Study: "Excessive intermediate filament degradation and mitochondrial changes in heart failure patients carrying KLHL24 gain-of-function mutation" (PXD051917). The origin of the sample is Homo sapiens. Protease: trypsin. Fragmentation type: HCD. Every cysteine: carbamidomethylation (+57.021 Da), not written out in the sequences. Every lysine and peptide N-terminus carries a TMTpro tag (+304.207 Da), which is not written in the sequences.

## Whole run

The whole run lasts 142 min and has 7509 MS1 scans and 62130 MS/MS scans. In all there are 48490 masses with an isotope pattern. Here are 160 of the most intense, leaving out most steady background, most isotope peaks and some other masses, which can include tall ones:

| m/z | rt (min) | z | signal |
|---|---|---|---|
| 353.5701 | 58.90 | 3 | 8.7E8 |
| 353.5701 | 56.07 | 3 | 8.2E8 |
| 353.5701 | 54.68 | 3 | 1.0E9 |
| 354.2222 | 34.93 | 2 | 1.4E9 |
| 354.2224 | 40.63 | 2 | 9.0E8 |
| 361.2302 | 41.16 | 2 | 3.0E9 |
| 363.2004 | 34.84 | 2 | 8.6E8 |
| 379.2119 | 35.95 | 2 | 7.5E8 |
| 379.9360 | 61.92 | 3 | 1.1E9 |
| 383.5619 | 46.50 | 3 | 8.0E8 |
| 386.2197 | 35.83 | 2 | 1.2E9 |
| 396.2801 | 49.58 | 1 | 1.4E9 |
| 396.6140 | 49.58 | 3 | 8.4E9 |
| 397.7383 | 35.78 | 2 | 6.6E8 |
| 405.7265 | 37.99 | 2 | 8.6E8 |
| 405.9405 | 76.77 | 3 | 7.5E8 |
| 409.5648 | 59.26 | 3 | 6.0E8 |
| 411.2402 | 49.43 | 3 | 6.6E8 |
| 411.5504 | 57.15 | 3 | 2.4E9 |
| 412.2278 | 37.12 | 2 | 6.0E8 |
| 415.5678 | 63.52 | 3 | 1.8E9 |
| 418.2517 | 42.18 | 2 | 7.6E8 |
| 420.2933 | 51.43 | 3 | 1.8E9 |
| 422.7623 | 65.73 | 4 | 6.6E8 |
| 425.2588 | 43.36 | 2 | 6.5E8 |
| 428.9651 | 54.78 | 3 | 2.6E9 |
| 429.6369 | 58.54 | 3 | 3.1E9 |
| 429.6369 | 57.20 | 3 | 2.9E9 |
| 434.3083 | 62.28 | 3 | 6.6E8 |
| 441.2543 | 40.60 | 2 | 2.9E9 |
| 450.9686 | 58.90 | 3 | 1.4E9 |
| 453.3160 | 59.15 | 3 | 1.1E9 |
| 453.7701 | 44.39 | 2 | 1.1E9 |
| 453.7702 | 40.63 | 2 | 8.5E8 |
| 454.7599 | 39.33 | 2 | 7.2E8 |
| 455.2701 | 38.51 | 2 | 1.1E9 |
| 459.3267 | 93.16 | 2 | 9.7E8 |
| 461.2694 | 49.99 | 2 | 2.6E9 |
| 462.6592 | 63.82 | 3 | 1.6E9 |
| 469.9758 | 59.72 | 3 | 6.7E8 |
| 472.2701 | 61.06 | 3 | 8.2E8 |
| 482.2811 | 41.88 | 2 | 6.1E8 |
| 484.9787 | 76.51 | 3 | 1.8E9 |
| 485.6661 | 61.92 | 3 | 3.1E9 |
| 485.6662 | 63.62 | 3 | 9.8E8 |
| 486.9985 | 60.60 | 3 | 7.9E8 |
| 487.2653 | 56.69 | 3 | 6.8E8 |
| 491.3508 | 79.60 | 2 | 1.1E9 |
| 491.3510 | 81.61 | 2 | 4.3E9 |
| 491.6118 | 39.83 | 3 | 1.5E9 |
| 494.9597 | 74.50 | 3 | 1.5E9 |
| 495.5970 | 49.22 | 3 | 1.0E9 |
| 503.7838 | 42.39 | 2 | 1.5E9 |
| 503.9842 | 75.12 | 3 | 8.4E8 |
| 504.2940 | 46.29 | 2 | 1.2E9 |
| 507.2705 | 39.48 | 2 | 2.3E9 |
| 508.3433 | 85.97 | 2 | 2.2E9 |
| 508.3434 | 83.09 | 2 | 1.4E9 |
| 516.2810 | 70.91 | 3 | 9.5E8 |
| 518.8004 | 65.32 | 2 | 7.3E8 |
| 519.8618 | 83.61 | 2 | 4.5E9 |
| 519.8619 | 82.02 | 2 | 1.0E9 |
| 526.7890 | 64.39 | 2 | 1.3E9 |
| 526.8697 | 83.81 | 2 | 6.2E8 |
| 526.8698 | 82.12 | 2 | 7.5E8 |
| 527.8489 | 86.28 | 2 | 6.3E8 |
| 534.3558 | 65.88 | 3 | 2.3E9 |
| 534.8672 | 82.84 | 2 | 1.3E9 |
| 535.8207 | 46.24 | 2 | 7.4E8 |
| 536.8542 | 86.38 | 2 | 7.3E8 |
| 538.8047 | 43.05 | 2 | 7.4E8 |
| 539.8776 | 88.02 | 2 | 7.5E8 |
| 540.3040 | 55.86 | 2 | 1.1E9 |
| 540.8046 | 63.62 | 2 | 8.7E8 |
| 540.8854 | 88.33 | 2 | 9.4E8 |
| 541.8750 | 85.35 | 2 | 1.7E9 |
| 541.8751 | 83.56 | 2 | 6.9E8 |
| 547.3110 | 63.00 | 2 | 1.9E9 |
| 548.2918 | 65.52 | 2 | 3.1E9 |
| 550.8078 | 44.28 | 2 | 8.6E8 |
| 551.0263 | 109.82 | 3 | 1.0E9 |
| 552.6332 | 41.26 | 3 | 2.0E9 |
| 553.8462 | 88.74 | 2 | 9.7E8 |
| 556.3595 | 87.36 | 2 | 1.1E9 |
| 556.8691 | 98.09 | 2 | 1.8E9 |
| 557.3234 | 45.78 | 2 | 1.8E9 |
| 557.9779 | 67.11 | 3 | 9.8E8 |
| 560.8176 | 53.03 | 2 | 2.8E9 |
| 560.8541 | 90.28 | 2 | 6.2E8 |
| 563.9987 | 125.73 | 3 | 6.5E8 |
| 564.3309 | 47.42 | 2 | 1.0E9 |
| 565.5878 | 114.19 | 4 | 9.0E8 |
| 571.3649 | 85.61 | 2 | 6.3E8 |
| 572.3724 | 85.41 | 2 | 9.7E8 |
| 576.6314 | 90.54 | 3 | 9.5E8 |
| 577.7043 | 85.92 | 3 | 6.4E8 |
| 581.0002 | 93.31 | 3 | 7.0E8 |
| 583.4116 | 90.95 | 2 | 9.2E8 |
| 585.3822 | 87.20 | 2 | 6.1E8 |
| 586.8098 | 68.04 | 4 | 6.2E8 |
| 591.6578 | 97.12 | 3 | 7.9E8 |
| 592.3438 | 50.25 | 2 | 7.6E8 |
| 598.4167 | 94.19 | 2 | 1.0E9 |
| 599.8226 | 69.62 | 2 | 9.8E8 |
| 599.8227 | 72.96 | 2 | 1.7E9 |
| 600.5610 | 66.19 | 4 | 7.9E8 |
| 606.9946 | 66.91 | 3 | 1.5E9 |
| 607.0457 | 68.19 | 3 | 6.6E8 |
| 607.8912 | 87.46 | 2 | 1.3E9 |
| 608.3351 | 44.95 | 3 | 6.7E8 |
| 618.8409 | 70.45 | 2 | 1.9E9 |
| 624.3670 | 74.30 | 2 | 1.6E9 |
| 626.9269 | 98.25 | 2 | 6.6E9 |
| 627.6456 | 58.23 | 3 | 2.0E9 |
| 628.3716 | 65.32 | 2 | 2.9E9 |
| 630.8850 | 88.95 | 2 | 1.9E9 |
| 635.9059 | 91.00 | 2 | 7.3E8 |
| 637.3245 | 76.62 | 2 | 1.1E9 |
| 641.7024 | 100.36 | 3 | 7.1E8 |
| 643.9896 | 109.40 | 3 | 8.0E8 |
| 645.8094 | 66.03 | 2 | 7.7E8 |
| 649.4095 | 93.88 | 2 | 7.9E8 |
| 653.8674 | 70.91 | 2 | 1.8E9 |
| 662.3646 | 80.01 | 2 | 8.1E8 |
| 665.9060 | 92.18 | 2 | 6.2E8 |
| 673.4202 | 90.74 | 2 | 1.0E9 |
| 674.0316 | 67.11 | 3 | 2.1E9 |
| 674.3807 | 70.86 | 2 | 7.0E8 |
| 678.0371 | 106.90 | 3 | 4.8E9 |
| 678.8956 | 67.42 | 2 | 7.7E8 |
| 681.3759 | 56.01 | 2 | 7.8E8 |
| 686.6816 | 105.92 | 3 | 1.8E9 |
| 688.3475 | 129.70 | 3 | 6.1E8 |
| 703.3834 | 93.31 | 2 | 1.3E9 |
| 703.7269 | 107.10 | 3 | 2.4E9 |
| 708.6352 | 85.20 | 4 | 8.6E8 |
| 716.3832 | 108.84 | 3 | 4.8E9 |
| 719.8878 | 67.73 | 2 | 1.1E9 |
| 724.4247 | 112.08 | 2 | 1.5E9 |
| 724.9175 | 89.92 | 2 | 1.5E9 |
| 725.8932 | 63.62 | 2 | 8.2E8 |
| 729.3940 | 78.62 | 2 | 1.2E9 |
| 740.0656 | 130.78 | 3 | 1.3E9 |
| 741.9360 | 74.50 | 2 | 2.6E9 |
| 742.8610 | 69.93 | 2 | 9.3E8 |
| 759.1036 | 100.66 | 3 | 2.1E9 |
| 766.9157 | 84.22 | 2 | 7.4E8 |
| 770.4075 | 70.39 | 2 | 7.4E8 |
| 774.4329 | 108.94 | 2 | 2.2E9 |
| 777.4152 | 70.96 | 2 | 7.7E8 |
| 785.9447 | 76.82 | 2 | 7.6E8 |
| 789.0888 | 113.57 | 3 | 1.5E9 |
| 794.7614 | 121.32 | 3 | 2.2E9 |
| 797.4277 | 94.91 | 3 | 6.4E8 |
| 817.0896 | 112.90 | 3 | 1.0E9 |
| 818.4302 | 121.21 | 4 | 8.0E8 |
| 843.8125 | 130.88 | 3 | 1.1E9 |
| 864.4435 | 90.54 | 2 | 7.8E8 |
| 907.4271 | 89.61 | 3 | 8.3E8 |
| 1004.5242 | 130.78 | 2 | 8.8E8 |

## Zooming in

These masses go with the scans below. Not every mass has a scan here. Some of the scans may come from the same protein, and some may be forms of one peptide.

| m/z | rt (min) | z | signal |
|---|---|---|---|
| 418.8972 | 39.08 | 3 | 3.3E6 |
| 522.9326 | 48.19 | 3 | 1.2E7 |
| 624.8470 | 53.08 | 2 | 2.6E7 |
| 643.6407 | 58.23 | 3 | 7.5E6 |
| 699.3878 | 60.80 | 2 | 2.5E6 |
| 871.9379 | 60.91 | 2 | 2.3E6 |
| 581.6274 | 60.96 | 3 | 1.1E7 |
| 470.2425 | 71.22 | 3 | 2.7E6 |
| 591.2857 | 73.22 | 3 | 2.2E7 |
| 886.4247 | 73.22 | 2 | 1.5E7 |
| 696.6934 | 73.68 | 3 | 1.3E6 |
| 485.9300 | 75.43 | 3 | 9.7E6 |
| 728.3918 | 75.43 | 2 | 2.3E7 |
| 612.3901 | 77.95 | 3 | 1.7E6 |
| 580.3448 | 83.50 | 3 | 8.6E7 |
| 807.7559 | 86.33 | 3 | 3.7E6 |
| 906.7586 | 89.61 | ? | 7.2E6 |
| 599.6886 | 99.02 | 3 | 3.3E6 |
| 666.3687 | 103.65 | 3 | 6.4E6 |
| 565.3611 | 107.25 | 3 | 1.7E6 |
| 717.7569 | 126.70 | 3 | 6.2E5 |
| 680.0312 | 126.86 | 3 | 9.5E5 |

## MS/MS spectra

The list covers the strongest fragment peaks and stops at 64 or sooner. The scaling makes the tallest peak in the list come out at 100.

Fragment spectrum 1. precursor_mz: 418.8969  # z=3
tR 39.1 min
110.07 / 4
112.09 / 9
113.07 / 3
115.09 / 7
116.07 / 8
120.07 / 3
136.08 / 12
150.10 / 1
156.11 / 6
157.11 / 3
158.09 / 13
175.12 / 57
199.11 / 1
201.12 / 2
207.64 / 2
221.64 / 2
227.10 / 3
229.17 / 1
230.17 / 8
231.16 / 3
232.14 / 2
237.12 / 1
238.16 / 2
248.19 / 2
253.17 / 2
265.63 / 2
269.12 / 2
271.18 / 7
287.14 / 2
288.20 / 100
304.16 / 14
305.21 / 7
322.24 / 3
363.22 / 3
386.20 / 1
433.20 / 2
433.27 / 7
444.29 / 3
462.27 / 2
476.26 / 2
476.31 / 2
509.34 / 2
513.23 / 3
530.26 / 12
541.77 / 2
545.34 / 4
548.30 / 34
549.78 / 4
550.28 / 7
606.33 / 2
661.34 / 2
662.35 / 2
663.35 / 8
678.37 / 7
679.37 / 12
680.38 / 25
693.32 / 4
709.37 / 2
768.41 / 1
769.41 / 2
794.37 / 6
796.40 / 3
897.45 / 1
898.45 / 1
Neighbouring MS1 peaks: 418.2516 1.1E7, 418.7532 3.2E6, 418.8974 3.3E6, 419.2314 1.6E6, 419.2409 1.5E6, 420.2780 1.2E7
Possible peptides:
1. RTYPEER [almost certain, 99%]
Source protein: YLP motif-containing protein 1 (YLPM1, P49750)
Fragment assignments:
y1 175.12
y2 304.16
y1-NH3 158.09
y4 530.26
Imm-Y 136.08
Imm-R-NH3 112.09
whole tag 305.21
y6 794.37
b2-NH3 545.34
y5 693.32
y4-NH3 513.23
b3^2+ 363.22
y1-H2O 157.11
b1^2+ 231.16
y3 433.20
b5^2+ 476.26
y4^2+ 265.63
y2-NH3 287.14

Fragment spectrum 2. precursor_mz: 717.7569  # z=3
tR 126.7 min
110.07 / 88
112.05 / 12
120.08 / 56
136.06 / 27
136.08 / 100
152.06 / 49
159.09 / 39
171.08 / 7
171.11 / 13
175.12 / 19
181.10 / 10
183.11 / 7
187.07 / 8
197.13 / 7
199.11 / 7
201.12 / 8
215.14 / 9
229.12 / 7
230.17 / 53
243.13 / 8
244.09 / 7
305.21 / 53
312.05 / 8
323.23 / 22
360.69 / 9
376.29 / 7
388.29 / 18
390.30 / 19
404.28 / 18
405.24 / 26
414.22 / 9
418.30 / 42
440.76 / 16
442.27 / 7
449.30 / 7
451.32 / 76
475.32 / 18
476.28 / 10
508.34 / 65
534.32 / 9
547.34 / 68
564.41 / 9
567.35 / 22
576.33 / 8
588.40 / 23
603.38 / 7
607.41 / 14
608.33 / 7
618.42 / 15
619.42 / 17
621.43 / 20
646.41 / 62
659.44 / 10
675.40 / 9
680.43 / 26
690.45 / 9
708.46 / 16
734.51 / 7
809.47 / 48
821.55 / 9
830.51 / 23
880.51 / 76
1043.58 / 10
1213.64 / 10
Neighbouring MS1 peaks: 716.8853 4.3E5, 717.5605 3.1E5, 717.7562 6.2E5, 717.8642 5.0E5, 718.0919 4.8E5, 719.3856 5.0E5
Possible peptides:
1. VYLEAYTSVLTVGK [almost certain, 99%]
Source protein: Diphthine methyl ester synthase (DPH5, Q9H2P9)
Fragment assignments:
Imm-Y 136.08
y1 451.32
b5 880.51
y2 508.34
whole tag 305.21
b4 809.47
b3 680.43
b2 567.35
b1 404.28
y4 708.46
y3 607.41
b8-H2O 1213.64
b6 1043.58
y5 821.55
y4-H2O 690.45
a1 376.29

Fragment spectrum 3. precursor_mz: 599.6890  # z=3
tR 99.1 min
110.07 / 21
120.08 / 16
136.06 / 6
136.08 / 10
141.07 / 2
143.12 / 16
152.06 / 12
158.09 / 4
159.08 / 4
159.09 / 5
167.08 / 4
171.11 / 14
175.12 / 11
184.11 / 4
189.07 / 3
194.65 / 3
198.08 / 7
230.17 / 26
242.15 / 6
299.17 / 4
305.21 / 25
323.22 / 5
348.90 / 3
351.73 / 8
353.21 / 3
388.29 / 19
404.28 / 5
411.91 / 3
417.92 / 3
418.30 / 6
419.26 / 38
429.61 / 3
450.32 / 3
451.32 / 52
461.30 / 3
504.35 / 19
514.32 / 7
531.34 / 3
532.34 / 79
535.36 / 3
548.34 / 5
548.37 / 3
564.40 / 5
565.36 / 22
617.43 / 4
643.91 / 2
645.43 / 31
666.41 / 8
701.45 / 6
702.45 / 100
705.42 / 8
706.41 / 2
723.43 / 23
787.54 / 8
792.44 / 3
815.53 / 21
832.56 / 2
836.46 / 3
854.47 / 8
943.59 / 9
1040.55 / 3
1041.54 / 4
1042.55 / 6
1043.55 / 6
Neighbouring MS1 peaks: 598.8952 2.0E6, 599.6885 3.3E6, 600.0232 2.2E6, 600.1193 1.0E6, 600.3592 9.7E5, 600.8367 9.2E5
Possible peptides:
1. NIIGLQMGTNK [almost certain, 99%]
Source protein: Calponin-1 (CNN1, P51911)
Fragment assignments:
b4 702.45
b2 532.34
y1 451.32
b1 419.26
b3 645.43
whole tag 305.21
y4 723.43
y2 565.36
b5 815.53
a2 504.35
internal IG-CO 143.12
internal IG 171.11
b6 943.59
y5 854.47
y3 666.41
y4-H2O 705.42
a5 787.54
internal LQ 242.15
y2-NH3 548.34
internal GT 159.08
a3 617.43
internal GLQ 299.17
y5-H2O 836.46
y4-H2O^2+ 353.21
internal MG 189.07
y4-NH3 706.41
internal GT-H2O 141.07

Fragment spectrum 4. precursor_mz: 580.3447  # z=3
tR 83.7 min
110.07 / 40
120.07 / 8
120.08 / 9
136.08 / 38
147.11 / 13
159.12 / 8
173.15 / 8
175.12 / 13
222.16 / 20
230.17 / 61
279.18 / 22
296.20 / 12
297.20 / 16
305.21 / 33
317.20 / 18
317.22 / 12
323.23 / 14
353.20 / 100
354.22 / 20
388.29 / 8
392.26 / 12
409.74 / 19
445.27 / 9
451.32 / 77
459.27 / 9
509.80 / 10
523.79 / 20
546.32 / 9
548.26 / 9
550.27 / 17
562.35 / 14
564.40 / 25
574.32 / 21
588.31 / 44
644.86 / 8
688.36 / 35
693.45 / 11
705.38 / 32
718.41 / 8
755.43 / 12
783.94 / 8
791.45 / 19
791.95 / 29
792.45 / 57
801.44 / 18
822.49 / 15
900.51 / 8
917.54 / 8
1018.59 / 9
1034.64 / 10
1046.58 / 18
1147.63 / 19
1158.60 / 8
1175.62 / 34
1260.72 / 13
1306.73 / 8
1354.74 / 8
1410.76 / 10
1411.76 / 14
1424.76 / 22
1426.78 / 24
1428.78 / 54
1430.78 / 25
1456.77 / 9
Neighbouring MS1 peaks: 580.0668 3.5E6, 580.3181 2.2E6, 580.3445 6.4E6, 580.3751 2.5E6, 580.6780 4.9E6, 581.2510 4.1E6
Possible peptides:
1. REDLVEEIK [almost certain, 99%]
Source protein: Histidine--tRNA ligase, cytoplasmic (HARS1, P12081)
Fragment assignments:
b3^2+ 353.20
y1 451.32
b7^2+ 588.31
b3-NH3 688.36
b7 1175.62
whole tag 305.21
b3 705.38
y2 564.40
b6^2+ 523.79
a7 1147.63
b4^2+ 409.74
b6 1046.58
b4-NH3 801.44
y4 822.49
y3 693.45
y6 1034.64
a6 1018.59
b5^2+ 459.27
b5 917.54
b8^2+ 644.86
b5-NH3 900.51
b7-NH3 1158.60

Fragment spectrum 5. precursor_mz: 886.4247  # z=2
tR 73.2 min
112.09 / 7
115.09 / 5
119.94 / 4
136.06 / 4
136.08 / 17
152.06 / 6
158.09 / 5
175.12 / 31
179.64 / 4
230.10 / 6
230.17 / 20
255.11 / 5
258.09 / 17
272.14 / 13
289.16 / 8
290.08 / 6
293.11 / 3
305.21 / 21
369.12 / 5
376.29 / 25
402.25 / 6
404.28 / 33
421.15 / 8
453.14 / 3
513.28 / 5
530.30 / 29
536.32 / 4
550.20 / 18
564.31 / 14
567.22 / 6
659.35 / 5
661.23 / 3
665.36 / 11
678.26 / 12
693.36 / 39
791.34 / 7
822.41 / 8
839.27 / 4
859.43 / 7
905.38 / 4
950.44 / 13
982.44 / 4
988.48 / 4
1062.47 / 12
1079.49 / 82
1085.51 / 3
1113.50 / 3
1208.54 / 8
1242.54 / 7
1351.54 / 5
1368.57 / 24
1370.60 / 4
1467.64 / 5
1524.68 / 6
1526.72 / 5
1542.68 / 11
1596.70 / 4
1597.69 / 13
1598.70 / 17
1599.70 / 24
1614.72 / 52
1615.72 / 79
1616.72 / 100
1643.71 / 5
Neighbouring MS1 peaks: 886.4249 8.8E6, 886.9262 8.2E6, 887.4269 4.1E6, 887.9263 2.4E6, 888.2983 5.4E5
Possible peptides:
1. VCEPCYEQLNR [almost certain, 99%]
Source protein: Hepatocyte growth factor-regulated tyrosine kinase substrate (HGS, O14964)
Fragment assignments:
y8 1079.49
b3 693.36
b1 404.28
y1 175.12
y4 530.30
a1 376.29
y10 1368.57
whole tag 305.21
internal EPCY 550.20
internal PC 258.09
Imm-Y 136.08
b2 564.31
b5 950.44
y2-NH3 272.14
y8-NH3 1062.47
internal PCYEQ 678.26
a3 665.36
internal PCY 421.15
y6 822.41
y9 1208.54
y2 289.16
Imm-R-NH3 112.09
b7 1242.54
internal PCYEQL 791.34
y3 402.25
internal PC-CO 230.10
internal CE 290.08
y1-NH3 158.09
y4-NH3 513.28
y5 659.35
y10-NH3 1351.54
y7 982.44
b8 1370.60
a2 536.32
internal YE 293.11
b6 1113.50
internal CYE 453.14
a6 1085.51

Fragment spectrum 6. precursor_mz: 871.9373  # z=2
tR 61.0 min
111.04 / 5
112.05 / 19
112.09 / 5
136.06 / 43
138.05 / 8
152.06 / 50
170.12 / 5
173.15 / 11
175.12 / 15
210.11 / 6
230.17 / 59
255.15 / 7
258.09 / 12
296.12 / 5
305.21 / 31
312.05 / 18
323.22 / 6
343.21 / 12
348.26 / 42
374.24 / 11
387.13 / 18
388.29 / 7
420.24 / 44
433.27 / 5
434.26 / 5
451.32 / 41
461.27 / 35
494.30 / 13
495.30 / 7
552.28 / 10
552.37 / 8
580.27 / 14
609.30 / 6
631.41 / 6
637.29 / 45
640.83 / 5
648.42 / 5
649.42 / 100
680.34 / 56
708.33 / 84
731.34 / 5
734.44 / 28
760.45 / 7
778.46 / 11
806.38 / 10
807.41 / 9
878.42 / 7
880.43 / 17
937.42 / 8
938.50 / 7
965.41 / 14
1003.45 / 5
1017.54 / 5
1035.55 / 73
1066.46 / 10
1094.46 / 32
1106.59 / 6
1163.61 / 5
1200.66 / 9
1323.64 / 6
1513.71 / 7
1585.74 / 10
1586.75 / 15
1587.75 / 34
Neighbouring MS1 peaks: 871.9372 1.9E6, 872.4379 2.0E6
Possible peptides:
1. DCGAPCEPTK [almost certain, 99%]
Source protein: Frizzled-1 (FZD1, Q9UP38)
Fragment assignments:
y3 649.42
b4 708.33
y6 1035.55
a4 680.34
b3 637.29
b1 420.24
y1 451.32
b7 1094.46
whole tag 305.21
internal PCE 387.13
b6 965.41
b2 580.27
internal PC 258.09
y4 778.46
a7 1066.46
a2 552.28
a6 937.42
y2 552.37
y4-H2O 760.45
y5 938.50
y7 1106.59
a3 609.30
y9 1323.64
y3-H2O 631.41
y6-H2O 1017.54
y8 1163.61

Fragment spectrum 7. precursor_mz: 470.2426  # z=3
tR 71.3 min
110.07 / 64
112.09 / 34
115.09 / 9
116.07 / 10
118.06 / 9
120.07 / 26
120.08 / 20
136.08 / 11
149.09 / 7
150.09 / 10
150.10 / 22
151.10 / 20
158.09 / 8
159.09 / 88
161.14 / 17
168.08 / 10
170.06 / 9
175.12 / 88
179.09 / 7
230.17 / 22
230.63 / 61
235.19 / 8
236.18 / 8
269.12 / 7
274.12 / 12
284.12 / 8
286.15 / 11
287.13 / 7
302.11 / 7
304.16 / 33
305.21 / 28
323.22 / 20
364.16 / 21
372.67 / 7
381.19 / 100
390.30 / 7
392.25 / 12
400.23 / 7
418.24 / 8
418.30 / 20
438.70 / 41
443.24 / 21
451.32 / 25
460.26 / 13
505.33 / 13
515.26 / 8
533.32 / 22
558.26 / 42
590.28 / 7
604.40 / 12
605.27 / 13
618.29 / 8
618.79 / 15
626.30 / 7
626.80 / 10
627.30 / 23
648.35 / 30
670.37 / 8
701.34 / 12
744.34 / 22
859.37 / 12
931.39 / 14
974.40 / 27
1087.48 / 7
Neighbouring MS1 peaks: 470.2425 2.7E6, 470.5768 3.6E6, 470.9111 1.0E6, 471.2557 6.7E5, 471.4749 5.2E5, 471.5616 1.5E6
Possible peptides:
1. LDDWDRER [almost certain, 99%]
Source protein: YLP motif-containing protein 1 (YLPM1, P49750)
Fragment assignments:
y5^2+ 381.19
Imm-W 159.09
y1 175.12
y3^2+ 230.63
y4-NH3 558.26
y6^2+ 438.70
Imm-R-NH3 112.09
y2 304.16
b3 648.35
whole tag 305.21
y7-NH3 974.40
b2 533.32
y5-NH3 744.34
y3-NH3 443.24
b1 418.30
y3 460.26
a2 505.33
internal DW-CO 274.12
y6-NH3 859.37
y2-H2O 286.15
y1-NH3 158.09
a1 390.30
y2-NH3 287.13
y5-NH3^2+ 372.67
internal DW 302.11

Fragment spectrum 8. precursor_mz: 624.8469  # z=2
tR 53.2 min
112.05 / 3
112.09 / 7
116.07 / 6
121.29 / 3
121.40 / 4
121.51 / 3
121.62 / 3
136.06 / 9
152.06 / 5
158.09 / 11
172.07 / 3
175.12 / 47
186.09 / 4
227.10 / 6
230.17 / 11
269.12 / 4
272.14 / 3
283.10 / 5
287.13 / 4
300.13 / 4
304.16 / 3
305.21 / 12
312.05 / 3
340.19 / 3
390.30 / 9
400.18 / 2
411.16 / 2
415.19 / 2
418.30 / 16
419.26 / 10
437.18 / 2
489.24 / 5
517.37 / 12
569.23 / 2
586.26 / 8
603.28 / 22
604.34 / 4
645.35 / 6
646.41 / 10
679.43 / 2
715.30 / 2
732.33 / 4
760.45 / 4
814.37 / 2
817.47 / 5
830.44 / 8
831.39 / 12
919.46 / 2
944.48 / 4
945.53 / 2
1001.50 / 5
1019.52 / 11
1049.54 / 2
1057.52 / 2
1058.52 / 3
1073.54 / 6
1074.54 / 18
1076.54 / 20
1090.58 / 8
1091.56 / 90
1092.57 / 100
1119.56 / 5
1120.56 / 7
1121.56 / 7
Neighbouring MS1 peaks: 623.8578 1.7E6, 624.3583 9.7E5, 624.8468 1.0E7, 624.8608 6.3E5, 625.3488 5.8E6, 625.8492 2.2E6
Possible peptides:
1. IVENGQER [almost certain, 99%]
Source protein: DnaJ homolog subfamily B member 6 (DNAJB6, O75190) (or a close relative)
Fragment assignments:
y1 175.12
y5 603.28
b1 418.30
b2 517.37
y7 831.39
whole tag 305.21
y1-NH3 158.09
b3 646.41
a1 390.30
y5-NH3 586.26
Imm-R-NH3 112.09
y4 489.24
b5 817.47
b4 760.45
y6 732.33
y2-NH3 287.13
internal NGQ 300.13
y2 304.16
y3-NH3 415.19
internal VENG 400.18
y6-NH3 715.30
y7-NH3 814.37
b6 945.53

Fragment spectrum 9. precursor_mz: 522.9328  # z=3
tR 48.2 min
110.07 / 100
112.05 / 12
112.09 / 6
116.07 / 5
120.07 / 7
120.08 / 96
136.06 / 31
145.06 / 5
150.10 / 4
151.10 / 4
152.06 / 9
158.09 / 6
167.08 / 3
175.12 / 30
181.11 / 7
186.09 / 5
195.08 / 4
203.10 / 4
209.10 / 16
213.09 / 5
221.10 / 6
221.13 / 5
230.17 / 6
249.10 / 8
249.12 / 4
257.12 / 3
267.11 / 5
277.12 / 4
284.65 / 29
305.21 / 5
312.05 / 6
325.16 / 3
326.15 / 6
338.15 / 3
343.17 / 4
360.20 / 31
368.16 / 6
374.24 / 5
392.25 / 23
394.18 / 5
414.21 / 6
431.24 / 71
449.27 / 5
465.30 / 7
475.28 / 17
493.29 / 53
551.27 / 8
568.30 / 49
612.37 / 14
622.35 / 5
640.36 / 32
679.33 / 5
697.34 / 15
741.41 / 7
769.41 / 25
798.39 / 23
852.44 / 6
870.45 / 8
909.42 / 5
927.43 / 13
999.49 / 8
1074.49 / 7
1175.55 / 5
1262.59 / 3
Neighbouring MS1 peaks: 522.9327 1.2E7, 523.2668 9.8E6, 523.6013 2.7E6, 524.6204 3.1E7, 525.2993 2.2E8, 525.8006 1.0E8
Possible peptides:
1. STFETEHAGQR [almost certain, 99%]
Source protein: YLP motif-containing protein 1 (YLPM1, P49750)
Fragment assignments:
Imm-H 110.07
Imm-F 120.08
y4 431.24
b2 493.29
y5 568.30
b3 640.36
y3 360.20
y1 175.12
y5^2+ 284.65
b4 769.41
y7 798.39
b1 392.25
b2-H2O 475.28
internal HA 209.10
y6 697.34
a3 612.37
y8 927.43
b5 870.45
y5-NH3 551.27
b6 999.49
internal EH-H2O 249.10
a2 465.30
y9 1074.49
a4 741.41
internal HA-CO 181.11
Imm-R-NH3 112.09
b5-H2O 852.44
y4-NH3 414.21
y1-NH3 158.09
internal TEH 368.16
internal EH 267.11
y6-H2O 679.33
internal GQ 186.09
whole tag 305.21
internal TF-CO 221.13
b3-H2O 622.35
y8-H2O 909.42
y10 1175.55
internal HAGQ 394.18
y3-NH3 343.17
internal FE 277.12
internal TF 249.12
internal AGQ 257.12
internal EHA 338.15

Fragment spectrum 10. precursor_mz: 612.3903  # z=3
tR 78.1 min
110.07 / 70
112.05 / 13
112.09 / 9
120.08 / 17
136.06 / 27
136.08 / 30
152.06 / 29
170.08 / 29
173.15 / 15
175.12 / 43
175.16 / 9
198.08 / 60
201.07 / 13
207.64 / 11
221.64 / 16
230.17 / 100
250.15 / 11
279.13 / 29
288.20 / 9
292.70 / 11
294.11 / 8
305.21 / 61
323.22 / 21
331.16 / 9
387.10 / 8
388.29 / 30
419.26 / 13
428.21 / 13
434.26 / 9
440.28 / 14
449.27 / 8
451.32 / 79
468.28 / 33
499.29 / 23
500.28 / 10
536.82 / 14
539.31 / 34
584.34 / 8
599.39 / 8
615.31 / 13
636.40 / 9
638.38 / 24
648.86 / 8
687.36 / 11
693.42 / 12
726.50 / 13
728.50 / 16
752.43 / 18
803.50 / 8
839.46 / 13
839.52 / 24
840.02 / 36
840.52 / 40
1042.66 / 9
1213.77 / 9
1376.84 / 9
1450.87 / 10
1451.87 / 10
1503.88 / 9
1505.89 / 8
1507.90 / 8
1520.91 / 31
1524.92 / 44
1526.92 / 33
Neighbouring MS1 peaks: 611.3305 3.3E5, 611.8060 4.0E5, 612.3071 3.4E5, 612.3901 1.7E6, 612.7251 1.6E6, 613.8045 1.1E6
Possible peptides:
1. YAVNSIKK [almost certain, 99%]
Source protein: Hepatocyte growth factor-regulated tyrosine kinase substrate (HGS, O14964)
Fragment assignments:
y1 451.32
whole tag 305.21
b2 539.31
b1 468.28
Imm-Y 136.08
b3 638.38
b4 752.43
a1 440.28
b5 839.46
y5^2+ 599.39

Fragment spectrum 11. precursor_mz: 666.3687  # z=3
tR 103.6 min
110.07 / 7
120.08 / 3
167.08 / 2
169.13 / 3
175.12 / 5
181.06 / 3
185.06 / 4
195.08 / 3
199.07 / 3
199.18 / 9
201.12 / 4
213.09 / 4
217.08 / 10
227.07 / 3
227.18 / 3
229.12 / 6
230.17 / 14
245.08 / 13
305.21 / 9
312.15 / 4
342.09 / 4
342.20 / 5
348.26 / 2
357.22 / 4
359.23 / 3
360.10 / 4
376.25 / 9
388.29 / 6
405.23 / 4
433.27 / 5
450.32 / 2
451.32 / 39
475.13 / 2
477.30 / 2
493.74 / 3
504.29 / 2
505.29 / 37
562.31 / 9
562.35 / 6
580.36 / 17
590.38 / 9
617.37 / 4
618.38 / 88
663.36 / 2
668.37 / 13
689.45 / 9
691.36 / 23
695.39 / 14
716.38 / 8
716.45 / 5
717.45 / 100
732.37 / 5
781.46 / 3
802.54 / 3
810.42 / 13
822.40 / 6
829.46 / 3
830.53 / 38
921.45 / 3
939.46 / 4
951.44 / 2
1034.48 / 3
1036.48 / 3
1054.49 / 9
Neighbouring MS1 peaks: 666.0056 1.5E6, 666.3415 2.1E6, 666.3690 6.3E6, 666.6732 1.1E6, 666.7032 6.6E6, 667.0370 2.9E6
Possible peptides:
1. AELVLIDEDDEK [almost certain, 99%]
Source protein: Isoform 6 of PALM2-AKAP2 fusion protein (PALM2AKAP2, Q9Y2D5-8) (or a close relative)
Fragment assignments:
b4 717.45
b3 618.38
y1 451.32
b5 830.53
b2 505.29
y2 580.36
y3 695.39
internal DE 245.08
y4 810.42
internal DE-CO 217.08
b1 376.25
whole tag 305.21
internal LI-CO 199.18
a3 590.38
a4 689.45
y6 1054.49
internal ID 229.12
y2-H2O 562.35
internal ELV 342.20
internal DED 360.10
internal ID-CO 201.12
y5 939.46
internal DED-H2O 342.09
internal LI 227.18
y5-H2O 921.45
y6-H2O 1036.48
a5 802.54
internal DE-H2O 227.07
a2 477.30
a1 348.26
internal DEDD 475.13
Likely interfering peptide: GAEEM(ox)ETVIPVDVMR/3 at m/z 666.01, with y1 175.12, y3 405.23, b2 433.27, b3 562.31, b4 691.36, y6 716.38, y7 829.46

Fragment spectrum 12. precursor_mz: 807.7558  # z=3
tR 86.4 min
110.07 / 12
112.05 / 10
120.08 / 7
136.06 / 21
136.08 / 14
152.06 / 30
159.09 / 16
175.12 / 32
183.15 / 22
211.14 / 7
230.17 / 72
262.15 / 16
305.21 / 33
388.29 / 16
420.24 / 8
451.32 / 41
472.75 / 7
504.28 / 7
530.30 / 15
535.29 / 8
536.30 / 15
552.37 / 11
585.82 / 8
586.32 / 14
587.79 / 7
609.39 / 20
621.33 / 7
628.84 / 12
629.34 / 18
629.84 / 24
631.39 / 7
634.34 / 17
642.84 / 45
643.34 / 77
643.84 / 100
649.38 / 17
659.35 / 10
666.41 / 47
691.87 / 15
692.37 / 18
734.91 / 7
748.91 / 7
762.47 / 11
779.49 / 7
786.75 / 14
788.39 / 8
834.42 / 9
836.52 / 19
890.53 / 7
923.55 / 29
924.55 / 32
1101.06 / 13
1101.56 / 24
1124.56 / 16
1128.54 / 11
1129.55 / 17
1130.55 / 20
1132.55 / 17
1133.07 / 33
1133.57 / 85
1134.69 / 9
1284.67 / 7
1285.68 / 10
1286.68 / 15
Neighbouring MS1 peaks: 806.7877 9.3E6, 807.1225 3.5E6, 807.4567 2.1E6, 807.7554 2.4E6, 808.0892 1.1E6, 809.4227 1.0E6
Possible peptides:
1. SGSLLQVEETEREEGLGAGR [highly likely, 90%]
Source protein: Protein phosphatase Slingshot homolog 1 (SSH1, Q8WYL5)
Fragment assignments:
whole tag 305.21
y1 175.12
b4 649.38
b3 536.30
y6 530.30
b5 762.47
y7 659.35
y8 788.39
b6 890.53
y9^2+ 472.75
y11^2+ 587.79

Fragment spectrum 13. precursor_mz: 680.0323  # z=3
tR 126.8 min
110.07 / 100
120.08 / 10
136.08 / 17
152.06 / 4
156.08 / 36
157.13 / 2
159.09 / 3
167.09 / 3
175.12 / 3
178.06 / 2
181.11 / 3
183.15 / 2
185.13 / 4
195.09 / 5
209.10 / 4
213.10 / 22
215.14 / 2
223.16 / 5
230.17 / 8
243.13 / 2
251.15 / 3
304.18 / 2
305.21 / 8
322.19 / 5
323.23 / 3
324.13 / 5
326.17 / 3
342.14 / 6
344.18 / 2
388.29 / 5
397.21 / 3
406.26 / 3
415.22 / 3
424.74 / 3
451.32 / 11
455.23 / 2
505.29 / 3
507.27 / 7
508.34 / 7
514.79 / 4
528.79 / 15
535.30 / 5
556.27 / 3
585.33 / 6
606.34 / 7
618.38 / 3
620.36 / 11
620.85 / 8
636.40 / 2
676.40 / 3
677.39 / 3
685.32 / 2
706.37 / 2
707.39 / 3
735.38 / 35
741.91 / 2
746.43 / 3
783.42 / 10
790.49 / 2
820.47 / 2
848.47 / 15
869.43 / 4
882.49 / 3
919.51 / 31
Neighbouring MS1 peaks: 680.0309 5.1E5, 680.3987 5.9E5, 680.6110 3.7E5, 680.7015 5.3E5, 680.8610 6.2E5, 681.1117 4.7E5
Possible peptides:
1. TEAEIAHIALETLEGH [almost certain, 99%]
Source protein: Flotillin-1 (FLOT1, O75955)
Fragment assignments:
Imm-H 110.07
y1 156.08
b4 735.38
b6 919.51
y2 213.10
b5 848.47
b7^2+ 528.79
b12-H2O^2+ 783.42
b9^2+ 620.85
whole tag 305.21
b3 606.34
y3 342.14
b8^2+ 585.33
internal HI-CO 223.16
b2 535.30
internal IAH 322.19
y3-H2O 324.13
y2-H2O 195.09
internal AH 209.10
internal IA 185.13
y8 869.43
internal AH-CO 181.11
y5 556.27
internal HI 251.15
b1 406.26
b10^2+ 677.39
a4 707.39
internal LET-H2O 326.17
internal ALET 415.22
y4 455.23
a5 820.47
internal IA-CO 157.13
internal EI 243.13
internal TL 215.14
internal LET 344.18
b11^2+ 741.91
y6 685.32

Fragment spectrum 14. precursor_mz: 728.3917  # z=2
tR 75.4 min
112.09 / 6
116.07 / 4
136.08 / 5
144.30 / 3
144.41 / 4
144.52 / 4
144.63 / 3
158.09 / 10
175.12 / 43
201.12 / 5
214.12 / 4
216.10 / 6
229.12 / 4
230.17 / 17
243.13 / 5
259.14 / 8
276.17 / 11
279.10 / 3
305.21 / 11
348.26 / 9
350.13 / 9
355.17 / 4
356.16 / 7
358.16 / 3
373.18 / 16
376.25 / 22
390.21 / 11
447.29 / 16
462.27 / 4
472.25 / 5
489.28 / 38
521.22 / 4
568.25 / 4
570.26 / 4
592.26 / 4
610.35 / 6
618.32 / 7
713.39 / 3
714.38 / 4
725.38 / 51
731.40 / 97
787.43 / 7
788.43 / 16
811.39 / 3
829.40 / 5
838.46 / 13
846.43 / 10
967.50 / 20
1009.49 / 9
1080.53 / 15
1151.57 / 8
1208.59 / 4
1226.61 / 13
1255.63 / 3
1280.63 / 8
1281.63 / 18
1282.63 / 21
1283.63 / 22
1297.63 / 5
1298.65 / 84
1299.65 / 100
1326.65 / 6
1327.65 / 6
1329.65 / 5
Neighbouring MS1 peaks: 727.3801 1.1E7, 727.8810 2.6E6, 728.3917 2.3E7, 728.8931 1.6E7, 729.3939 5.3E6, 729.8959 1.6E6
Possible peptides:
1. AAYDIEVNTR [almost certain, 99%]
Source protein: Flotillin-1 (FLOT1, O75955)
Fragment assignments:
y6 731.40
b4 725.38
y1 175.12
y4 489.28
b1 376.25
b6 967.50
y3-NH3 373.18
b2 447.29
y9 1080.53
b5 838.46
whole tag 305.21
y2 276.17
y3 390.21
y1-NH3 158.09
y7 846.43
y8 1009.49
a1 348.26
internal AYD 350.13
y2-NH3 259.14
y5 618.32
internal NT 216.10
b3 610.35
Imm-R-NH3 112.09
internal IE 243.13
y7-NH3 829.40
Imm-Y 136.08
internal DI-CO 201.12
y4-NH3 472.25
internal YDIE 521.22
y6-NH3 714.38
internal VN 214.12
internal DI 229.12
internal YD 279.10
y6-H2O 713.39
internal DIE 358.16

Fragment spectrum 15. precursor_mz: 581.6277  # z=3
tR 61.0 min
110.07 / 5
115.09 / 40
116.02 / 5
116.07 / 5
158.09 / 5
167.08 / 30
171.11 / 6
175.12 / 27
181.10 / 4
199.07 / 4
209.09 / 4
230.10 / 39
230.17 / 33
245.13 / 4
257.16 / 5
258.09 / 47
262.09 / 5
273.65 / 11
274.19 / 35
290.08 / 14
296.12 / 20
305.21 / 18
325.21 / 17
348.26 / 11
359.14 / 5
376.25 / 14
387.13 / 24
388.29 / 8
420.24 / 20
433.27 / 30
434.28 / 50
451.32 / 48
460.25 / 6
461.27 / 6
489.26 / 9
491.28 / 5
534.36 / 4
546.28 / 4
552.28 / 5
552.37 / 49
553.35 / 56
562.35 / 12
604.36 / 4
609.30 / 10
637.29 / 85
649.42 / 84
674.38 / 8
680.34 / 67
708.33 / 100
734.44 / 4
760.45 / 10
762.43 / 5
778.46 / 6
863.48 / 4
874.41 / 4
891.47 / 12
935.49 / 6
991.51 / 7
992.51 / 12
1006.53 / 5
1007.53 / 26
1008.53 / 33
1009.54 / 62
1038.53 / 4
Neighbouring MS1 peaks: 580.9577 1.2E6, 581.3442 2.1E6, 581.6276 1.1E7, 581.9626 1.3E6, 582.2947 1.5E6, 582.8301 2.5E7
The same neutral mass as scan 6, at another charge and at about the same time. Shared peaks include scan 6's b1, b3, b4, y1, y2, y3 and y4.
Possible peptides:
1. DCGAPCEPTK [almost certain, 99%]
Source protein: Frizzled-1 (FZD1, Q9UP38)
Fragment assignments:
b4 708.33
b3 637.29
y3 649.42
a4 680.34
y2 552.37
y1 451.32
internal PCE 387.13
b1 420.24
whole tag 305.21
y3^2+ 325.21
y4-H2O 760.45
a3 609.30
y4 778.46
a2 552.28
y2-H2O 534.36

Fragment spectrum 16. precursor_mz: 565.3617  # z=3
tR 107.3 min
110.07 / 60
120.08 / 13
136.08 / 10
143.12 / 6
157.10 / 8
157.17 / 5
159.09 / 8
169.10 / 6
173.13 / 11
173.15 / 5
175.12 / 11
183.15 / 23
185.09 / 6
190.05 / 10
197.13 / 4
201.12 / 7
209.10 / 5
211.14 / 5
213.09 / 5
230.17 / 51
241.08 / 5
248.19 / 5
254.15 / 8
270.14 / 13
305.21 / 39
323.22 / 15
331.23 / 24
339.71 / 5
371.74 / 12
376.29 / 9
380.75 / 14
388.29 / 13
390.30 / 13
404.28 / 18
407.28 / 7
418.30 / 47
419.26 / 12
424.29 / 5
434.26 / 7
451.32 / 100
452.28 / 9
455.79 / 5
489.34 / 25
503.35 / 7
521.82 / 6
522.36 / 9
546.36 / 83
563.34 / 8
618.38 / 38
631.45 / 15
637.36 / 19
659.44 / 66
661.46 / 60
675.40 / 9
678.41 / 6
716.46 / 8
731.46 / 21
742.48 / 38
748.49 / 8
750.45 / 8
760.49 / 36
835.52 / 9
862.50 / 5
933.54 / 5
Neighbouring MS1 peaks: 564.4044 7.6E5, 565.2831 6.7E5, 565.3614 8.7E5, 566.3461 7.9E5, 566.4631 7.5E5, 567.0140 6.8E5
Possible peptides:
1. LAGLTVSSPLK [almost certain, 99%]
Source protein: Protein phosphatase Slingshot homolog 1 (SSH1, Q8WYL5)
Fragment assignments:
y1 451.32
b3 546.36
b4 659.44
y3 661.46
b1 418.30
whole tag 305.21
b5-H2O 742.48
b5 760.49
b2 489.34
y3^2+ 331.23
internal PL-CO 183.15
y4-NH3 731.46
a4 631.45
a1 390.30
internal TV-CO 173.13
y5 835.52
internal SP-CO 157.10
y4 748.49
internal TV 201.12
internal SP 185.09
internal PL 211.14

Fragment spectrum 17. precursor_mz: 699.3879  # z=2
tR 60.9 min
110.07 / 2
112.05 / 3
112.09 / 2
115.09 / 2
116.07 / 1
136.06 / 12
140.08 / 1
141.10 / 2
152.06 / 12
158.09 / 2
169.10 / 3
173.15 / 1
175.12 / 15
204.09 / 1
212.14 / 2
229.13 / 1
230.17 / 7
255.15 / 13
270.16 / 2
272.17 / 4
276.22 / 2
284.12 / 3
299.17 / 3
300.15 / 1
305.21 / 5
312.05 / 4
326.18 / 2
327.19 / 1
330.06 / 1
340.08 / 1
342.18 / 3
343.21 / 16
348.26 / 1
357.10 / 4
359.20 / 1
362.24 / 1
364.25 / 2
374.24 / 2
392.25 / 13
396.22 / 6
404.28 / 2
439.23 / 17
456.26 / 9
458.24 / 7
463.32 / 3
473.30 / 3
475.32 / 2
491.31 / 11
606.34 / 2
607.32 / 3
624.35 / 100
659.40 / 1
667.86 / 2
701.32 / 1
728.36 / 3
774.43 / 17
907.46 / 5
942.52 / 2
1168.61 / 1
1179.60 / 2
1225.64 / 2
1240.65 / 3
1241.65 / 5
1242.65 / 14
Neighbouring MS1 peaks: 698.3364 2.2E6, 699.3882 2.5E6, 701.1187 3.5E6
Possible peptides:
1. SVPADPAPPSR [almost certain, 98%]
Source protein: Protein phosphatase Slingshot homolog 1 (SSH1, Q8WYL5)
Fragment assignments:
y6 624.35
b5 774.43
y4-NH3 439.23
y1 175.12
b1 392.25
y5-H2O^2+ 255.15
b2 491.31
y4 456.26
whole tag 305.21
y9 907.46
a2 463.32
internal PA 169.10
y3-NH3 342.18
y6-NH3 607.32
internal PAD 284.12
b2-H2O 473.30
Imm-R-NH3 112.09
y6-H2O 606.34
y1-NH3 158.09
b7 942.52
a1 364.25
internal PA-CO 141.10
b4 659.40
y3 359.20

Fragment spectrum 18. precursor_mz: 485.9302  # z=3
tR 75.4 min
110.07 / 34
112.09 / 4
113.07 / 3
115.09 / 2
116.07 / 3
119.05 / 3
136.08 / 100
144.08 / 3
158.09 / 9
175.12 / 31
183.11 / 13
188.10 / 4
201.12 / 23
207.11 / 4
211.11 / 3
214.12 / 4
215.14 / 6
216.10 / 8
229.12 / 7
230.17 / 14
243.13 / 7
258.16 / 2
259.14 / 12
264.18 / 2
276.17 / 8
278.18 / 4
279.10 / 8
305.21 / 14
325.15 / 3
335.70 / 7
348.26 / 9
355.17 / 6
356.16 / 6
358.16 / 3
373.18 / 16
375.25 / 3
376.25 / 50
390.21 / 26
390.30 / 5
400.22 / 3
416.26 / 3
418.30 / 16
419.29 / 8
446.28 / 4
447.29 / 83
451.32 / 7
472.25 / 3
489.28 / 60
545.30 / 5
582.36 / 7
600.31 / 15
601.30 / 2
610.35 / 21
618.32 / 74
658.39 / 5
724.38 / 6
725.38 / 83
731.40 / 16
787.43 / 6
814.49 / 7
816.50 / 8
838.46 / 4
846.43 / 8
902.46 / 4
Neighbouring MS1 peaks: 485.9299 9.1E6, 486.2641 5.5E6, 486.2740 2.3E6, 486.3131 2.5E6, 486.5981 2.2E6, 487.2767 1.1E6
Same neutral mass as scan 14, at another charge and at about the same time. Recurring here: scan 14's b5, y1, y2, y3, y4, y5, y6 and y7.
Possible peptides:
1. AAYDIEVNTR [almost certain, 99%]
Source protein: Flotillin-1 (FLOT1, O75955)
Fragment assignments:
Imm-Y 136.08
b2 447.29
b4 725.38
y5 618.32
y4 489.28
b1 376.25
y1 175.12
y3 390.21
internal DI-CO 201.12
b3 610.35
y6 731.40
y3-NH3 373.18
y5-H2O 600.31
whole tag 305.21
y2-NH3 259.14
y1-NH3 158.09
a1 348.26
y7 846.43
y2 276.17
internal NT 216.10
internal YD 279.10
a2 419.29
internal DI 229.12
a3 582.36
internal IE 243.13
internal IE-CO 215.14
Imm-R-NH3 112.09
b5 838.46
internal NT-CO 188.10
internal VN 214.12
y4-NH3 472.25
internal DIE 358.16
y5-NH3 601.30
y2-H2O 258.16

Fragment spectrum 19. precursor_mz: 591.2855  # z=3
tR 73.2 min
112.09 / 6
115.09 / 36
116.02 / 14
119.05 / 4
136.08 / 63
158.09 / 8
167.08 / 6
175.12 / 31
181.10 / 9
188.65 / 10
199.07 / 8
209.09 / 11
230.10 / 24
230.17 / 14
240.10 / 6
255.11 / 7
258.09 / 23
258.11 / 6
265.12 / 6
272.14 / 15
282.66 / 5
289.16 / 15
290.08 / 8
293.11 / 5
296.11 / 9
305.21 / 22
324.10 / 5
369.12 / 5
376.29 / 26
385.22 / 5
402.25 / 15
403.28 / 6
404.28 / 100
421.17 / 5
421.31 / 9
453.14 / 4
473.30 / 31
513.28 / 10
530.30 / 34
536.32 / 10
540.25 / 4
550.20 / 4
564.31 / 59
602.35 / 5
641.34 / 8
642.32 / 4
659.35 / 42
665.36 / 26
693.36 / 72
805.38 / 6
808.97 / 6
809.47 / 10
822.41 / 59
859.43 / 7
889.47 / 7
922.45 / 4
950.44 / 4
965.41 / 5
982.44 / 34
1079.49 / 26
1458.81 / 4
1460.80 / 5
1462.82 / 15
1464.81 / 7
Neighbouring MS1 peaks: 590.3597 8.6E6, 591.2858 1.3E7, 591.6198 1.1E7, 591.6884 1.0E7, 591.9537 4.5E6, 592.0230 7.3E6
Same neutral mass as scan 5, at another charge and at about the same time. The peaks in common include that scan's y1, y2, y3, y4, y5, y6, y7 and y8.
Possible peptides:
1. VCEPCYEQLNR [almost certain, 99%]
Source protein: Hepatocyte growth factor-regulated tyrosine kinase substrate (HGS, O14964)
Fragment assignments:
b1 404.28
b3 693.36
Imm-Y 136.08
y6 822.41
b2 564.31
y5 659.35
y7 982.44
y4 530.30
y1 175.12
y8 1079.49
a1 376.29
a3 665.36
internal PC-CO 230.10
internal PC 258.09
whole tag 305.21
y2-NH3 272.14
y2 289.16
y3 402.25
a2 536.32
y4-NH3 513.28
internal CY-CO 296.11
y5-H2O 641.34
y1-NH3 158.09
internal CE 290.08
internal EQ 258.11
Imm-R-NH3 112.09
internal YE-CO 265.12
y6-NH3 805.38
internal EQ-H2O 240.10
y7-NH3 965.41
internal YEQ 421.17
internal YE 293.11
internal CY 324.10
y3-NH3 385.22
b5 950.44
internal EPCY 550.20
y8^2+ 540.25
a5 922.45
y5-NH3 642.32
internal CYE 453.14

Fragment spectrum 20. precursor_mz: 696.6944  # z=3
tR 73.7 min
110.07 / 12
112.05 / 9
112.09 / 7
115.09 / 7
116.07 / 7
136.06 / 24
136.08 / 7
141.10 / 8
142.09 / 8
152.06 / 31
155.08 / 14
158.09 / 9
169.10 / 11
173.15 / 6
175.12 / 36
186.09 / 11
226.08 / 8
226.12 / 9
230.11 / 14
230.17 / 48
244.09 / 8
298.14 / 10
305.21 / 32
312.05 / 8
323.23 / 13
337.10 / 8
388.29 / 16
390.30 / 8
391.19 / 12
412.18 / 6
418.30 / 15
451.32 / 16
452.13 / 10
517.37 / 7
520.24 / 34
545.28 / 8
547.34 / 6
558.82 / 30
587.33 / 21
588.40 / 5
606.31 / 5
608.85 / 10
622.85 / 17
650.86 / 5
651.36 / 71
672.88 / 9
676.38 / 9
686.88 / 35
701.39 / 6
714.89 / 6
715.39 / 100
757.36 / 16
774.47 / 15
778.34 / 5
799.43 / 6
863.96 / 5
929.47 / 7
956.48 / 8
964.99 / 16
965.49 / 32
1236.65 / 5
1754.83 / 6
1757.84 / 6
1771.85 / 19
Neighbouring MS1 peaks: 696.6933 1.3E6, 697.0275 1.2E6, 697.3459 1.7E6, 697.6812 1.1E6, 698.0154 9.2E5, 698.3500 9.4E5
Possible peptides:
1. RLQGLEDGAGAGPAENAAS [almost certain, 98%]
Source protein: KICSTOR complex protein kaptin (KPTN, Q9Y664)
Fragment assignments:
b12^2+ 715.39
b10^2+ 651.36
b11^2+ 686.88
whole tag 305.21
b7^2+ 558.82
b8^2+ 587.33
b9^2+ 622.85
y3-H2O 230.11
internal GAG 186.09
internal PAE 298.14
internal AGP 226.12
internal DGA 244.09
Imm-R-NH3 112.09
b14^2+ 799.43
internal PAEN 412.18
b15^2+ 863.96
Likely interfering peptide: LVAGEMGQNEPDQGGQR/3 at m/z 697.35, with y1 175.12, b2 517.37, y5 545.28, b3 588.40, y7 757.36, b5 774.47

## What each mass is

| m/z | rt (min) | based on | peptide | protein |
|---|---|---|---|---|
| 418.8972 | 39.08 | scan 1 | RTYPEER | YLPM1 |
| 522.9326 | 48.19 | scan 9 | STFETEHAGQR | YLPM1 |
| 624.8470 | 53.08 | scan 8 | IVENGQER | DNAJB6 (or a close relative) |
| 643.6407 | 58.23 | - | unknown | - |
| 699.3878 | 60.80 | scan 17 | SVPADPAPPSR | SSH1 |
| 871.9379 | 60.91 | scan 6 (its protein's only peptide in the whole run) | DCGAPCEPTK | FZD1 (rests on one peptide) |
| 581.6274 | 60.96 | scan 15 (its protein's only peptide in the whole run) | DCGAPCEPTK | FZD1 (rests on one peptide) |
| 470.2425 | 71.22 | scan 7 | LDDWDRER | YLPM1 |
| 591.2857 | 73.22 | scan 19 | VCEPCYEQLNR | HGS |
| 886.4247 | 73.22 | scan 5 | VCEPCYEQLNR | HGS |
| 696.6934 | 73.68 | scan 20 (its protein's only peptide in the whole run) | RLQGLEDGAGAGPAENAAS | KPTN (rests on one peptide) |
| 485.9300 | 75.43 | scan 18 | AAYDIEVNTR | FLOT1 |
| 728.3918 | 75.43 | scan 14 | AAYDIEVNTR | FLOT1 |
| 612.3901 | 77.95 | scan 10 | YAVNSIKK | HGS |
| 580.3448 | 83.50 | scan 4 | REDLVEEIK | HARS1 |
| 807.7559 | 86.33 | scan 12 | SGSLLQVEETEREEGLGAGR | SSH1 |
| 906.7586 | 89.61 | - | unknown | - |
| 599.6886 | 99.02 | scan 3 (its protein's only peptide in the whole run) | NIIGLQMGTNK | CNN1 (rests on one peptide) |
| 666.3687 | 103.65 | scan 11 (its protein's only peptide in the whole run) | AELVLIDEDDEK | PALM2AKAP2 (or a close relative) (rests on one peptide) |
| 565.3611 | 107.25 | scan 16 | LAGLTVSSPLK | SSH1 |
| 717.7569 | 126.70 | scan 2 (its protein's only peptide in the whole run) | VYLEAYTSVLTVGK | DPH5 (rests on one peptide) |
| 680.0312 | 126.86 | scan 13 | TEAEIAHIALETLEGH | FLOT1 |

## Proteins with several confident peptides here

- Scans 1, 7 and 9: 3 peptides of YLP motif-containing protein 1 (YLPM1, P49750). These scans cover residues 1218-1225, 1673-1683 and 1786-1792 of its 2146 residues.
- Scans 5, 10 and 19: 2 peptides of Hepatocyte growth factor-regulated tyrosine kinase substrate (HGS, O14964). These scans cover residues 44-51 and 211-221 of its 777 residues.
- Scans 12, 16 and 17: 3 peptides of Protein phosphatase Slingshot homolog 1 (SSH1, Q8WYL5). These scans cover residues 581-600, 834-844 and 964-974 of its 1049 residues.
- Scans 13, 14 and 18: 2 peptides of Flotillin-1 (FLOT1, O75955). These scans cover residues 92-107 and 221-230 of its 427 residues.